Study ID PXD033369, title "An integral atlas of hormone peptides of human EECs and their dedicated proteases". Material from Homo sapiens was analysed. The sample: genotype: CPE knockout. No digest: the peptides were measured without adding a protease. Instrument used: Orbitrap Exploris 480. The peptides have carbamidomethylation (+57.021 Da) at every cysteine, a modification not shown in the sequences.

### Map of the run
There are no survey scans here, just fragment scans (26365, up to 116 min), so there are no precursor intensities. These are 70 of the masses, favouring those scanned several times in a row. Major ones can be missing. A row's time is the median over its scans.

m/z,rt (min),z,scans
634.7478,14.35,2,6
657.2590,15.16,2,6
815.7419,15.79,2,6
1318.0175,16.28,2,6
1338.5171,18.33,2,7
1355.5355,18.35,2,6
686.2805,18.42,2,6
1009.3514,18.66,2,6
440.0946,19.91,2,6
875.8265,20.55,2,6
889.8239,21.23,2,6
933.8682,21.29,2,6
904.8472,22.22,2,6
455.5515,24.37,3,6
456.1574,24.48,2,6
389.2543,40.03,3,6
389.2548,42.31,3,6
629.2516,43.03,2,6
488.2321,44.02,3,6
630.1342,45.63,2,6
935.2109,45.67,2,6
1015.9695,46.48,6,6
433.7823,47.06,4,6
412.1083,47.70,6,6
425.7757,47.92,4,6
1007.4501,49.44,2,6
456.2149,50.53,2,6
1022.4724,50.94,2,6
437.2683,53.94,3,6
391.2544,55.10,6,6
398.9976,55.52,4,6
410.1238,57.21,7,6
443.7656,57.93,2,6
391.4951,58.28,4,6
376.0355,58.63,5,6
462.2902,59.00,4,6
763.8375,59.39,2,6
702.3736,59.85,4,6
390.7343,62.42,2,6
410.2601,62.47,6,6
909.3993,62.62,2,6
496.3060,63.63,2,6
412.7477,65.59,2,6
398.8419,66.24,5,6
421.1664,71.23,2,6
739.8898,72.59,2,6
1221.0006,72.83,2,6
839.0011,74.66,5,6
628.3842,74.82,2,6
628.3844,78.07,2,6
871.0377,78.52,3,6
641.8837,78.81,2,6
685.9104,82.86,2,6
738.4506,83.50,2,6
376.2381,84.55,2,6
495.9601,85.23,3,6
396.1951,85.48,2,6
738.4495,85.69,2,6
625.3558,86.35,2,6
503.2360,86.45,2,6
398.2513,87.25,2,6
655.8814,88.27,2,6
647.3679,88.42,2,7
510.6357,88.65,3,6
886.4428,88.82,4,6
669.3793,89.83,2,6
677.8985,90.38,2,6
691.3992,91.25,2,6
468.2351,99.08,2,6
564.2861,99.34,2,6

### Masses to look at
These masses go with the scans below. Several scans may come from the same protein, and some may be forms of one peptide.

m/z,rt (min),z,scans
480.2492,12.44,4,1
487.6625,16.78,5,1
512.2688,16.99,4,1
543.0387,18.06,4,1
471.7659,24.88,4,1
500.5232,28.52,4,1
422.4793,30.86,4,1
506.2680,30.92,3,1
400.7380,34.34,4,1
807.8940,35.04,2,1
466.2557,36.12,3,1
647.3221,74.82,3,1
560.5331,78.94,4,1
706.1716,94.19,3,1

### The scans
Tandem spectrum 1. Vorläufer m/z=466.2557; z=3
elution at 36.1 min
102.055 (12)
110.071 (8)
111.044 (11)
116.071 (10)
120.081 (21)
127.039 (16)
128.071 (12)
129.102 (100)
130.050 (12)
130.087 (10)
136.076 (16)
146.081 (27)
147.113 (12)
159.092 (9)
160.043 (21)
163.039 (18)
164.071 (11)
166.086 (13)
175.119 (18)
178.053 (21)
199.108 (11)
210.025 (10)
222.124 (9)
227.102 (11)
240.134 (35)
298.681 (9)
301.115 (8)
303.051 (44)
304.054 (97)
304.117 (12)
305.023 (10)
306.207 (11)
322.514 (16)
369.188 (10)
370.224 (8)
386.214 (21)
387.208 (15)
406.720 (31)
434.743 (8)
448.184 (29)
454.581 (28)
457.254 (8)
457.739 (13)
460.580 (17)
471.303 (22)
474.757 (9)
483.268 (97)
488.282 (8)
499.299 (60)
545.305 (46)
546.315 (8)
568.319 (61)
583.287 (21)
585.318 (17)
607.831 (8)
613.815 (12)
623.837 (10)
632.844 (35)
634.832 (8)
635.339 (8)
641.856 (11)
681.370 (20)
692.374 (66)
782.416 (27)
Plausible peptides:
  KVELDTKSYWK (75%)
  KVEIDTKSYWK (15%)
Source protein: Transthyretin (TTR, O46375, Bos taurus), a common contaminant
Peak identities, taking the likeliest candidate: 102.055 -> imm E | 129.102 -> y1-H2O | 130.087 -> y1-NH3 | 136.076 -> imm Y | 147.113 -> y1 | 159.092 -> imm W | 406.720 -> y6(2+) | 460.580 -> parent-NH3(3+) | 583.287 -> y4 | 585.318 -> b5 | 634.832 -> y10(2+) | 635.339 -> y10(2+) iso1

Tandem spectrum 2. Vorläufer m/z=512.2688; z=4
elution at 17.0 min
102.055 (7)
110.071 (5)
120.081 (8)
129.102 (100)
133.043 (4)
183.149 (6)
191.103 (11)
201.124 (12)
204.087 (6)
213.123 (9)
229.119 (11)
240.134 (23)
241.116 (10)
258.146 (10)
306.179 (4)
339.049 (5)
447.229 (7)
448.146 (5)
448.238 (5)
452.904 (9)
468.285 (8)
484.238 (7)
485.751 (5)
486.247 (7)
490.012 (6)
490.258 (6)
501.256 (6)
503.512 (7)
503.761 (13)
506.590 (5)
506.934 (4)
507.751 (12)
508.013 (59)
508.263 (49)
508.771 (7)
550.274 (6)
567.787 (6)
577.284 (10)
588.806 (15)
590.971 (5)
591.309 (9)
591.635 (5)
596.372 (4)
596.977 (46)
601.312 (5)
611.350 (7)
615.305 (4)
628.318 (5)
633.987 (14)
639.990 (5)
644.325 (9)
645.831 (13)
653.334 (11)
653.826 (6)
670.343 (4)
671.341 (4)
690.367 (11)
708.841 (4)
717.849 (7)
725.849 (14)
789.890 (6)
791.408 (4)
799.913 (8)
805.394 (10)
Plausible peptides:
  KEPLKCGVSNKDIEKETA (99%)
Source protein: Disintegrin and metalloproteinase domain-containing protein 9 (ADAM9, Q13443)
Peak identities: 102.055 -> imm E | 133.043 -> imm C(cam) | 191.103 -> y2 | 240.134 -> b2-H2O | 241.116 -> b2-NH3 | 258.146 -> b2 | 448.238 -> y4 | 452.904 -> b12(3+) | 468.285 -> b4 | 484.238 -> y13(3+) | 508.013 -> parent-NH3(4+) | 508.263 -> parent-NH3(4+) iso1 | 567.787 -> y10(2+) | 577.284 -> y5 | 596.372 -> b5 | 596.977 -> y16(3+) | 639.990 -> y17(3+) | 645.831 -> y12(2+) | 670.343 -> b12-NH3(2+) | 690.367 -> y6 | 725.849 -> y13(2+) | 789.890 -> y14(2+) | 791.408 -> b14-NH3(2+) | 799.913 -> b14(2+) | 805.394 -> y7

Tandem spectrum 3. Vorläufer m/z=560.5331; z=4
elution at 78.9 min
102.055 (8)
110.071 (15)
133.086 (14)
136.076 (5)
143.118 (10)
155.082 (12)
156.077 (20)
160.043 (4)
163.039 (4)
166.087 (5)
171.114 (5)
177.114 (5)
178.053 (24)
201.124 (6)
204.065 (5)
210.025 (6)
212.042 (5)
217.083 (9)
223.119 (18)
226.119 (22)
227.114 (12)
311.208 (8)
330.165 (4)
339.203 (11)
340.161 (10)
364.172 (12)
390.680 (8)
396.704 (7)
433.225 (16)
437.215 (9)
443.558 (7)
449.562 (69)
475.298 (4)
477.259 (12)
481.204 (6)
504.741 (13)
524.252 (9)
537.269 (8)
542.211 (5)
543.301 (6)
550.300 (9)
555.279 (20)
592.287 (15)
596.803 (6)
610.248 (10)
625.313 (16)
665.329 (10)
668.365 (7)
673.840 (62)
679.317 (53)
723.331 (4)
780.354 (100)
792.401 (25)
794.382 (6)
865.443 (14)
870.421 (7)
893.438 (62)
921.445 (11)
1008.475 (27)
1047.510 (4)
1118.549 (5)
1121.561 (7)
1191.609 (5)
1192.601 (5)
Plausible peptides:
  AVEHLDDLPGALSELSDLHAH (99%)
Source protein: Hemoglobin subunit alpha (HBA, P01966, Bos taurus) (or a close relative), a common contaminant
Peak identities: 102.055 -> imm E | 110.071 -> imm H | 143.118 -> a2 | 155.082 -> internal PG | 156.077 -> y1 | 171.114 -> b2 | 201.124 -> internal LS | 217.083 -> internal SE | 226.119 -> internal PGA | 227.114 -> y2 | 330.165 -> internal LSE | 339.203 -> internal LPGA | 340.161 -> y6(2+) | 364.172 -> y3 | 390.680 -> b7(2+) | 396.704 -> y7(2+) | 437.215 -> b4 | 449.562 -> y13(3+) | 477.259 -> y4 | 481.204 -> internal HLDD | 504.741 -> y9(2+) | 550.300 -> b5 | 555.279 -> internal PGALSE | 592.287 -> y5 | 596.803 -> y11(2+) | 625.313 -> y12(2+) | 665.329 -> b6 | 673.840 -> y13(2+) | 679.317 -> y6 | 780.354 -> b7 | 792.401 -> y7 | 865.443 -> a8 | 893.438 -> b8 | 921.445 -> y8 | 1008.475 -> y9 | 1047.510 -> b10 | 1118.549 -> b11 | 1121.561 -> y10 | 1192.601 -> y11

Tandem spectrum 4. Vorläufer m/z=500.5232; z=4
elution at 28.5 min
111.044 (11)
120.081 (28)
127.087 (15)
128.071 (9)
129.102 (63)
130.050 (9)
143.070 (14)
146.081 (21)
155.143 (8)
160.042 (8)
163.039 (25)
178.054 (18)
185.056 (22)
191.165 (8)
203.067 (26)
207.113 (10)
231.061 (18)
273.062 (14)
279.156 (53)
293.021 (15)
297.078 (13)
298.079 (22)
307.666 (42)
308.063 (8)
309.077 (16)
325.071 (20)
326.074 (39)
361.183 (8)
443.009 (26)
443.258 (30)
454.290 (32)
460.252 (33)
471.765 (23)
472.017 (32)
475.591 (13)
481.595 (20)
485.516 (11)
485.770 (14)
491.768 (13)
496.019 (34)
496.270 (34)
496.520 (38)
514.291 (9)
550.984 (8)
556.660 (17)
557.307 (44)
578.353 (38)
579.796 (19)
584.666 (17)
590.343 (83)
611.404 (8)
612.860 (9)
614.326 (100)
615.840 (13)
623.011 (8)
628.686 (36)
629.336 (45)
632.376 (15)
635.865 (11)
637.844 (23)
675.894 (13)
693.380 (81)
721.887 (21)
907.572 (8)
Plausible peptides:
  DDTSRSIIRNVKGPVREG (99%)
Source protein: Small ribosomal subunit protein eS28 (RPS28, P62857)
Peak identities: 203.067 -> a2 | 231.061 -> b2 | 279.156 -> y5(2+) | 307.666 -> y6(2+) | 361.183 -> y3 | 443.009 -> y16(4+) | 443.258 -> y16(4+) iso1 | 460.252 -> y4 | 471.765 -> y17(4+) | 472.017 -> y17(4+) iso1 | 481.595 -> b13(3+) | 496.019 -> parent-H2O(4+) | 496.270 -> parent-NH3(4+) | 496.520 -> parent-NH3(4+) iso1 | 556.660 -> y15(3+) | 557.307 -> y5 | 579.796 -> b10(2+) | 590.343 -> y16(3+) | 612.860 -> y11(2+) | 614.326 -> y6 | 628.686 -> y17(3+) | 629.336 -> b11(2+) | 693.380 -> b12(2+) | 721.887 -> b13(2+)

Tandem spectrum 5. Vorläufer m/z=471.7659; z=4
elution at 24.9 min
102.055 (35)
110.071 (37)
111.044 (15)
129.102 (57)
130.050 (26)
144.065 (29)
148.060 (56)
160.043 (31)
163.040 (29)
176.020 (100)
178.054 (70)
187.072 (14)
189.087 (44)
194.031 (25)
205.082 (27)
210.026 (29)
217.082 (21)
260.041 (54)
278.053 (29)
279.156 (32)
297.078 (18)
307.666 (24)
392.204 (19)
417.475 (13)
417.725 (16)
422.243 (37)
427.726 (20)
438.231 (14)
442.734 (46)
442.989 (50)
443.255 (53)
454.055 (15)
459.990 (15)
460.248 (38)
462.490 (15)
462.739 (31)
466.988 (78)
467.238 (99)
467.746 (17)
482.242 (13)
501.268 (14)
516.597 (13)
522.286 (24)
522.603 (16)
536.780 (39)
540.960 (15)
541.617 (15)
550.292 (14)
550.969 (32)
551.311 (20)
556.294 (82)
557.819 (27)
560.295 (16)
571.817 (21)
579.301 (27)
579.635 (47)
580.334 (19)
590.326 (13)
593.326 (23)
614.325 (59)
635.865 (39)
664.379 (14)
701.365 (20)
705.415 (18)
Relative to scan 4, this peptide measures about 115.03 Da lighter. Recurring here: that scan's y4, y5(2+), y6 and y6(2+). Moved by the same mass, divided by the ion's charge: that scan's b10(2+) to 522.286 (b9(2+) here), b11(2+) to 571.817 (b10(2+) here), b12(2+) to 635.865 (b11(2+) here), b13(2+) to 664.379 (b12(2+) here), b13(3+) to 443.255 (b12(3+) here).
Plausible peptides:
  DTSRSIIRNVKGPVREG (90%)
Source protein: Small ribosomal subunit protein eS28 (RPS28, P62857)
Peak identities: 102.055 -> imm E | 187.072 -> y2-H2O | 189.087 -> a2 | 205.082 -> y2 | 217.082 -> b2 | 279.156 -> y5(2+) | 307.666 -> y6(2+) | 443.255 -> b12(3+) | 460.248 -> y4 | 522.286 -> b9(2+) | 571.817 -> b10(2+) | 614.325 -> y6 | 635.865 -> b11(2+) | 664.379 -> b12(2+)

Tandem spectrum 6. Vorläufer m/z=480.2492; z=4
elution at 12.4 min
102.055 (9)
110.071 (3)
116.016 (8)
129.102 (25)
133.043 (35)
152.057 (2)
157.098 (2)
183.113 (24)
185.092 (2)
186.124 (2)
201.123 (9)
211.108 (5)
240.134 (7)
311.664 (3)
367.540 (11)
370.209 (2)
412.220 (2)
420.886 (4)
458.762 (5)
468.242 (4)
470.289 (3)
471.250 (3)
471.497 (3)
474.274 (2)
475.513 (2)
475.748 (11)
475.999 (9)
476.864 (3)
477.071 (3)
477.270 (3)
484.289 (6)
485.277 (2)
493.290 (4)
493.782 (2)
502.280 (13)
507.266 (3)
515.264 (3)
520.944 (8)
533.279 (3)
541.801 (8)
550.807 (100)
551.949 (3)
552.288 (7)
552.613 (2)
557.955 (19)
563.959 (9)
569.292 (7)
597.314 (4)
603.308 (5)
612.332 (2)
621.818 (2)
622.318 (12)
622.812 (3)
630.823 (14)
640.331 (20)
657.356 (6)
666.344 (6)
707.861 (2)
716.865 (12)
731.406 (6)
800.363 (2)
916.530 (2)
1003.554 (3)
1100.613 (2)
Plausible peptides:
  EVEKTACPSGKKAREID (99%)
Source protein: Mesothelin (MSLN, Q13421)
Peak identities: 102.055 -> a1 | 133.043 -> imm C(cam) | 157.098 -> internal PS-CO | 185.092 -> internal PS | 186.124 -> internal GK | 201.123 -> a2 | 211.108 -> b2-H2O | 367.540 -> y10(3+) | 370.209 -> internal PSGK | 420.886 -> y11(3+) | 458.762 -> y8(2+) | 468.242 -> b4-H2O | 475.748 -> parent-H2O(4+) | 475.999 -> parent-H2O(4+) iso1 | 502.280 -> y9(2+) | 520.944 -> y14(3+) | 541.801 -> y10-H2O(2+) | 550.807 -> y10(2+) | 557.955 -> b15(3+) | 563.959 -> y15(3+) | 569.292 -> b5-H2O | 603.308 -> y5 | 621.818 -> y11-H2O(2+) | 630.823 -> y11(2+) | 640.331 -> b6-H2O | 666.344 -> y12(2+) | 707.861 -> y13-H2O(2+) | 716.865 -> y13(2+) | 731.406 -> y6 | 800.363 -> b7-H2O | 916.530 -> y8 | 1003.554 -> y9 | 1100.613 -> y10

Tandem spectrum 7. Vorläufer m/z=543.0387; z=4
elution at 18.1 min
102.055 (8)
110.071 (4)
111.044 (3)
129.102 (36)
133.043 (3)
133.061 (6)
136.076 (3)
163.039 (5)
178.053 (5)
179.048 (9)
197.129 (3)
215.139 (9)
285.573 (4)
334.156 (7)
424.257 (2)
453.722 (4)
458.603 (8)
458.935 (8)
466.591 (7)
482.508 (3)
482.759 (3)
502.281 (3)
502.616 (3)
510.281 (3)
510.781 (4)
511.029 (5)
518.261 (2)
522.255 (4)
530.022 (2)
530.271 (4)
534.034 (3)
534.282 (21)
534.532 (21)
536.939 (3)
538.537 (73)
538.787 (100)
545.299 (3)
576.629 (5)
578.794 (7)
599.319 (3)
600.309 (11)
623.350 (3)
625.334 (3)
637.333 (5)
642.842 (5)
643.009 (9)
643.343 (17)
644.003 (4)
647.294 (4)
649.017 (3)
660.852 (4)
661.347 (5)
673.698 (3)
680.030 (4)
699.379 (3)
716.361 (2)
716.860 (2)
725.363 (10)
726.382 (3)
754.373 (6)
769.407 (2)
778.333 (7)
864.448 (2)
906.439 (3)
Plausible peptides:
  ELKASGGEIKIHKMEQKEN (99%)
Source protein: LIM domain and actin-binding protein 1 (LIMA1, Q9UHB6)
Peak identities: 102.055 -> a1 | 110.071 -> imm H | 133.061 -> y1 | 215.139 -> a2 | 424.257 -> b4-H2O | 453.722 -> y7(2+) | 466.591 -> y11(3+) | 482.508 -> y17(4+) | 482.759 -> y17(4+) iso1 | 510.781 -> y18(4+) | 511.029 -> y18(4+) iso1 | 518.261 -> y4 | 522.255 -> y8(2+) | 538.537 -> parent-H2O(4+) | 538.787 -> parent-NH3(4+) | 576.629 -> y15(3+) | 578.794 -> y9(2+) | 600.309 -> y16(3+) | 623.350 -> b12-H2O(2+) | 625.334 -> b7-H2O | 642.842 -> y10(2+) | 643.009 -> y17(3+) | 643.343 -> b7 | 647.294 -> y5 | 699.379 -> y11(2+) | 754.373 -> b8-H2O | 778.333 -> y6 | 864.448 -> y15(2+) | 906.439 -> y7

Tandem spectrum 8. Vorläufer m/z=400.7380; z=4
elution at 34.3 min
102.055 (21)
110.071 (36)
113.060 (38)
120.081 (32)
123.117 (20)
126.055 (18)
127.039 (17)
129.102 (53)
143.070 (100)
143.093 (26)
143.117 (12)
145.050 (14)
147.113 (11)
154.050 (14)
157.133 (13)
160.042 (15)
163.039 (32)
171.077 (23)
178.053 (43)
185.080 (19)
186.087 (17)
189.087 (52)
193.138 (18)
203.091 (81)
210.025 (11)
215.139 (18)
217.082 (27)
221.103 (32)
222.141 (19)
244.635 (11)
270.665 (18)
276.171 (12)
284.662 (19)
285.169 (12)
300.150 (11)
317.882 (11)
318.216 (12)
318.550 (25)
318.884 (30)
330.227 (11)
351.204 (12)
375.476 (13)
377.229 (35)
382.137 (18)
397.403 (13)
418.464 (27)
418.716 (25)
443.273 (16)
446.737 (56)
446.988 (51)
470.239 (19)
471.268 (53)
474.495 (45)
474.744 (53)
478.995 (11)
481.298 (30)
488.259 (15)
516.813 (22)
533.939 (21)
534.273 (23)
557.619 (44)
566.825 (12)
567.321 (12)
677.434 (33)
Plausible peptides:
  AVRGSPAANVGVKVFK (90%)
Source protein: Transthyretin (TTR, O46375, Bos taurus), a common contaminant
Peak identities: 120.081 -> imm F | 129.102 -> y1-H2O | 143.117 -> a2 | 147.113 -> y1 | 276.171 -> y2-H2O | 284.662 -> b6(2+) | 377.229 -> y11(3+) | 443.273 -> a5 | 471.268 -> b5 | 481.298 -> y9(2+) | 516.813 -> y10(2+) | 677.434 -> y6

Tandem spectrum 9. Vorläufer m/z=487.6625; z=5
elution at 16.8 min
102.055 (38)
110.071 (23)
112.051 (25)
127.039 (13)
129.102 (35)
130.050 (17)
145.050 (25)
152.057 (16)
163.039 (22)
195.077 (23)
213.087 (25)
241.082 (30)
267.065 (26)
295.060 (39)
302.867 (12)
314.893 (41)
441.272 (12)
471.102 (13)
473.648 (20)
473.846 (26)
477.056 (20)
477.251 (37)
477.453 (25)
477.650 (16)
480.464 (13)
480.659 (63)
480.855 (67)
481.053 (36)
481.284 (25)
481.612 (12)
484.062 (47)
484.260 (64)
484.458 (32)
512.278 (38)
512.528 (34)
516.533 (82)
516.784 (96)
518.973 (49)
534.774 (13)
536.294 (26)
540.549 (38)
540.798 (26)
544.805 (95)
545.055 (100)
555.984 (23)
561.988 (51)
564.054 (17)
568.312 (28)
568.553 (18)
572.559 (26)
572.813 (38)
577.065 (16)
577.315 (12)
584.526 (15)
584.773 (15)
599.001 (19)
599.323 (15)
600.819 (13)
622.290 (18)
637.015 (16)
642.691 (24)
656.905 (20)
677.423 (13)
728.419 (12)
Plausible peptides:
  EELHNQEVQKRKQLELRQE (60%)
Source protein: Non-POU domain-containing octamer-binding protein (NONO, Q15233), if the peptide is right
Peak identities: 102.055 -> a1 | 110.071 -> imm H | 130.050 -> y1-H2O | 241.082 -> b2-H2O | 484.062 -> parent-H2O(5+) | 484.260 -> parent-NH3(5+) | 484.458 -> parent-NH3(5+) iso1 | 518.973 -> y12(3+) | 561.988 -> y13(3+) | 642.691 -> y15(3+) | 728.419 -> y11(2+)

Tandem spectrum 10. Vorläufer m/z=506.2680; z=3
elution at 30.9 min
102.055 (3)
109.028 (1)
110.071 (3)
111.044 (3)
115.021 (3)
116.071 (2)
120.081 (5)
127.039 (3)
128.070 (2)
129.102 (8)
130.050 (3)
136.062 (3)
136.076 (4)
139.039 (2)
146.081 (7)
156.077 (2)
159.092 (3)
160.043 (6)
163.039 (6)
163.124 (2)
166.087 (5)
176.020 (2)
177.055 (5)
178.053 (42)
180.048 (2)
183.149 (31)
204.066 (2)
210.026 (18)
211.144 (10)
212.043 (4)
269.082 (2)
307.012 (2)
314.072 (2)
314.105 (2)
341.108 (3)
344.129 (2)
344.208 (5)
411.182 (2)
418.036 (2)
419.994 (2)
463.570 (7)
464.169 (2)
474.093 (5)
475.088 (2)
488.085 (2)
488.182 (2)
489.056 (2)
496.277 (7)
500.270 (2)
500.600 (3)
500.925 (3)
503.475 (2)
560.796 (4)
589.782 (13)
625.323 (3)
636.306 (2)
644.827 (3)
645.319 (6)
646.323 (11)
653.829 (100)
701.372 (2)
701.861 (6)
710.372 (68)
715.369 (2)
Plausible peptides:
  PLGEEFREGARQK (90%)
Source protein: Apolipoprotein A-I (APOA1, P15497, Bos taurus), a common contaminant
Peak identities: 102.055 -> imm E | 120.081 -> imm F | 129.102 -> y1-H2O | 183.149 -> a2 | 211.144 -> b2 | 496.277 -> y8(2+) | 560.796 -> y9(2+) | 625.323 -> y10(2+) | 644.827 -> y11-H2O(2+) | 645.319 -> y11-NH3(2+) | 653.829 -> y11(2+) | 701.372 -> y12-H2O(2+) | 701.861 -> y12-NH3(2+) | 710.372 -> y12(2+)

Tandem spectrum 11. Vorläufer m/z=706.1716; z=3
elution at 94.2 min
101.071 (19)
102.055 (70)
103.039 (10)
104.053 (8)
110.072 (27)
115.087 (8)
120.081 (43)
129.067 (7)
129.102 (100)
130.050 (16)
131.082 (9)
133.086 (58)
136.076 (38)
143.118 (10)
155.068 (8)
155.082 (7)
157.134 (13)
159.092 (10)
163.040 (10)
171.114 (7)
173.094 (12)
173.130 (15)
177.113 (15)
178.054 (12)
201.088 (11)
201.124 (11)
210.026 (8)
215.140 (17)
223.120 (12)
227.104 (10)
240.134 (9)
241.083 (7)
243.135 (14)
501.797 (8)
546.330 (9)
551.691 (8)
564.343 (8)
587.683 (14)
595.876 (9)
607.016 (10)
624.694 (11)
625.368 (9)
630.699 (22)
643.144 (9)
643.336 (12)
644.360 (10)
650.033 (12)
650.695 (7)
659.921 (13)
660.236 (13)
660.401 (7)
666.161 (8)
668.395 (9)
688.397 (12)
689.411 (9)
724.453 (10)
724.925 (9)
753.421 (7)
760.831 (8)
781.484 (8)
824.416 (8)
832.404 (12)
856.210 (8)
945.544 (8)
Plausible peptides: unknown

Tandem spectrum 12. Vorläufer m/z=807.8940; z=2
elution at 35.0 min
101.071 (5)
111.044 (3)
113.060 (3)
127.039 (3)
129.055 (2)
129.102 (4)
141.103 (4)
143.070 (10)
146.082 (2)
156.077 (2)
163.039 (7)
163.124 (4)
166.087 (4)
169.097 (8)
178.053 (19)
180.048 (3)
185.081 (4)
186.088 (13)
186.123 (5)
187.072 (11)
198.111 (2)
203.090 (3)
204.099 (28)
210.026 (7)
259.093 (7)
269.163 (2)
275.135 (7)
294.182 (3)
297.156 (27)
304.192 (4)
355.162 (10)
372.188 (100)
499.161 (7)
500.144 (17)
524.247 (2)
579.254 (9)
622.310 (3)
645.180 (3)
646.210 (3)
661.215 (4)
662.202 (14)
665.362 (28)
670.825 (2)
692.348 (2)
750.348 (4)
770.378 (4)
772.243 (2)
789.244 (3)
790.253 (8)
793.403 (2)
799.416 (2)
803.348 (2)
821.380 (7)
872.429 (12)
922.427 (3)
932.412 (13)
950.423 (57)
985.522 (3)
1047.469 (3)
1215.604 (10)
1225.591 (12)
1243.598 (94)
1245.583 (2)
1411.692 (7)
Plausible peptides:
  EELPGSHAEPPVPAQG (99%)
Source protein: Eukaryotic translation initiation factor 3 subunit B (EIF3B, P55884)
Peak identities: 101.071 -> imm Q | 141.103 -> internal PA-CO | 169.097 -> internal PA | 186.088 -> y2-H2O | 187.072 -> y2-NH3 | 204.099 -> y2 | 259.093 -> b2 | 275.135 -> y3 | 294.182 -> internal PPV | 297.156 -> internal PAQ | 355.162 -> y4-NH3 | 372.188 -> y4 | 524.247 -> b10(2+) | 579.254 -> internal PGSHAE | 665.362 -> y7 | 670.825 -> b13(2+) | 750.348 -> b7 | 770.378 -> b15(2+) | 821.380 -> b8 | 922.427 -> a9 | 932.412 -> b9-H2O | 950.423 -> b9 | 1047.469 -> b10 | 1215.604 -> a12 | 1225.591 -> b12-H2O | 1243.598 -> b12 | 1411.692 -> b14

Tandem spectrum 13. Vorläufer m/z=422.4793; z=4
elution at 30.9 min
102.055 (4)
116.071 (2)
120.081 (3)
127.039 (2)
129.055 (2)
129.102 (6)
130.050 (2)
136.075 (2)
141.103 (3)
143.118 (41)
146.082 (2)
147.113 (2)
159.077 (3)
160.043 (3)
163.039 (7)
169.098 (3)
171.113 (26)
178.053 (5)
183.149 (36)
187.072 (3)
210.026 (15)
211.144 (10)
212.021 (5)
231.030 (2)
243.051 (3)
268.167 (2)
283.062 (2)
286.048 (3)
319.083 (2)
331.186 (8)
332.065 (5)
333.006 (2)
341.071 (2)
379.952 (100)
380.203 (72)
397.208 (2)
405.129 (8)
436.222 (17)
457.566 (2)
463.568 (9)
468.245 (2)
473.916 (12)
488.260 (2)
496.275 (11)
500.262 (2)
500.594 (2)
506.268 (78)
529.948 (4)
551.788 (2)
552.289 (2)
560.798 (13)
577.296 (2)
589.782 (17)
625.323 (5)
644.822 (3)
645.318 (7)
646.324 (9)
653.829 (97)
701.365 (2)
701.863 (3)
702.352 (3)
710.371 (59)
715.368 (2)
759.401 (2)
Compared with scan 10, this peptide measures about 170.11 Da heavier. Recurring here: that scan's y8(2+), y9(2+), y10(2+), y11(2+) and y12(2+).
Plausible peptides:
  VAPLGEEFREGARQK (99%)
Source protein: Apolipoprotein A-I (APOA1, P15497, Bos taurus), a common contaminant
Peak identities: 102.055 -> imm E | 120.081 -> imm F | 129.102 -> y1-H2O | 141.103 -> internal AP-CO | 143.118 -> a2 | 147.113 -> y1 | 159.077 -> internal GE-CO | 169.098 -> internal AP | 171.113 -> b2 | 183.149 -> internal PL-CO | 187.072 -> internal GE | 211.144 -> internal PL | 268.167 -> b3 | 331.186 -> y8(3+) | 379.952 -> y13(4+) | 380.203 -> y13(4+) iso1 | 397.208 -> internal PLGE | 436.222 -> y11(3+) | 473.916 -> y12(3+) | 496.275 -> y8(2+) | 500.262 -> b9(2+) | 506.268 -> y13(3+) | 529.948 -> y14(3+) | 551.788 -> y9-H2O(2+) | 552.289 -> y9-NH3(2+) | 560.798 -> y9(2+) | 625.323 -> y10(2+) | 644.822 -> y11-H2O(2+) | 645.318 -> y11-NH3(2+) | 653.829 -> y11(2+) | 701.365 -> y12-H2O(2+) | 701.863 -> y12-NH3(2+) | 710.371 -> y12(2+)

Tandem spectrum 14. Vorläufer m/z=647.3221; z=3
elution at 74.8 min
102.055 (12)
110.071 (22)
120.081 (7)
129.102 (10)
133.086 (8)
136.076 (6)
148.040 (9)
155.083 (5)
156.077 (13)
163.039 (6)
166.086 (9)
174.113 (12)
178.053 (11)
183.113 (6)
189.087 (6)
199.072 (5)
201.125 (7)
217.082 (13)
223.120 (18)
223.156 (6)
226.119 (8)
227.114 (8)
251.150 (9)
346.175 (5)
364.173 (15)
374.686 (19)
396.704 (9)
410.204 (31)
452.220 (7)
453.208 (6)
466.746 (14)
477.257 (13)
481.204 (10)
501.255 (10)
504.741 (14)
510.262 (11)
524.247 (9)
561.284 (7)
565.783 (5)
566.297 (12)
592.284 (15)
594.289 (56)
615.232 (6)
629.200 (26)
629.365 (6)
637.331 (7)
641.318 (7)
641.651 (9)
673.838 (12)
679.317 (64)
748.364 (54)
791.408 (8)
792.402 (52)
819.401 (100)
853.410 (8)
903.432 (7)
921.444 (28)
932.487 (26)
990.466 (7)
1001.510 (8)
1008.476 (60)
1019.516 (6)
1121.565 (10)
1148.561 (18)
Compared with scan 3, the neutral mass is about 299.16 Da lighter. Shared peaks include scan 3's y6, y7, y7(2+), y8, y9, y9(2+), y10 and y13(2+). Shifted by that mass: scan 3's b7 to 481.204 (b4 here), b8 to 594.289 (b5 here), b10 to 748.364 (b7 here), b11 to 819.401 (b8 here).
Plausible peptides:
  HLDDLPGALSELSDLHAH (99%)
Source protein: Hemoglobin subunit alpha (HBA, P01966, Bos taurus) (or a close relative), a common contaminant
Peak identities: 102.055 -> imm E | 110.071 -> imm H | 155.083 -> internal PG | 156.077 -> y1 | 183.113 -> internal LS-H2O | 189.087 -> internal SE-CO | 199.072 -> internal SE-H2O | 201.125 -> internal LS | 217.082 -> internal SE | 223.156 -> a2 | 226.119 -> internal PGA | 227.114 -> y2 | 251.150 -> b2 | 346.175 -> b6(2+) | 364.173 -> y3 | 374.686 -> b7(2+) | 396.704 -> y7(2+) | 410.204 -> b8(2+) | 452.220 -> y8-H2O(2+) | 453.208 -> a4 | 466.746 -> b9(2+) | 477.257 -> y4 | 481.204 -> b4 | 501.255 -> b10-H2O(2+) | 504.741 -> y9(2+) | 510.262 -> b10(2+) | 561.284 -> y10(2+) | 565.783 -> b11-H2O(2+) | 566.297 -> a5 | 592.284 -> y5 | 594.289 -> b5 | 641.318 -> parent-H2O(3+) | 641.651 -> parent-NH3(3+) | 673.838 -> y13(2+) | 679.317 -> y6 | 748.364 -> b7 | 791.408 -> a8 | 792.402 -> y7 | 819.401 -> b8 | 903.432 -> y8-H2O | 921.444 -> y8 | 932.487 -> b9 | 990.466 -> y9-H2O | 1001.510 -> b10-H2O | 1008.476 -> y9 | 1019.516 -> b10 | 1121.565 -> y10 | 1148.561 -> b11

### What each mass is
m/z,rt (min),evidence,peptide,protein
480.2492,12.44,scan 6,EVEKTACPSGKKAREID,MSLN
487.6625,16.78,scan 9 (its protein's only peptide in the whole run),EELHNQEVQKRKQLELRQE (uncertain),"NONO, if the peptide is right (rests on one peptide)"
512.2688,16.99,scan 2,KEPLKCGVSNKDIEKETA,ADAM9
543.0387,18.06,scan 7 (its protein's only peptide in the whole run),ELKASGGEIKIHKMEQKEN,LIMA1 (rests on one peptide)
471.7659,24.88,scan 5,DTSRSIIRNVKGPVREG,RPS28
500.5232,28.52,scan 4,DDTSRSIIRNVKGPVREG,RPS28
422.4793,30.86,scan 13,VAPLGEEFREGARQK,"APOA1 of Bos taurus, a contaminant"
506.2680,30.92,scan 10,PLGEEFREGARQK,"APOA1 of Bos taurus, a contaminant"
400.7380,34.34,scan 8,AVRGSPAANVGVKVFK,"TTR of Bos taurus, a contaminant"
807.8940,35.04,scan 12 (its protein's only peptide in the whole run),EELPGSHAEPPVPAQG,EIF3B (rests on one peptide)
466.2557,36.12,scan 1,KVELDTKSYWK (I or L uncertain),"TTR of Bos taurus, a contaminant"
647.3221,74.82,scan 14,HLDDLPGALSELSDLHAH,"HBA of Bos taurus (or a close relative), a contaminant"
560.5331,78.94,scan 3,AVEHLDDLPGALSELSDLHAH,"HBA of Bos taurus (or a close relative), a contaminant"
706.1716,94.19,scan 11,not assigned,-

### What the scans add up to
- Scans 1 and 8: 2 peptides of Transthyretin (TTR, O46375, Bos taurus), a common contaminant. These scans cover residues 39-54 and 90-100 of its 147 residues.
- Scans 3 and 14: 2 peptides of Hemoglobin subunit alpha (HBA, P01966, Bos taurus), a common contaminant. These scans cover residues 70-90 of its 142 residues.
- Scans 4 and 5: 2 peptides of Small ribosomal subunit protein eS28 (RPS28, P62857). These scans cover residues 36-53 of its 69 residues.
- Scans 10 and 13: 2 peptides of Apolipoprotein A-I (APOA1, P15497, Bos taurus), a common contaminant. These scans cover residues 142-156 of its 265 residues.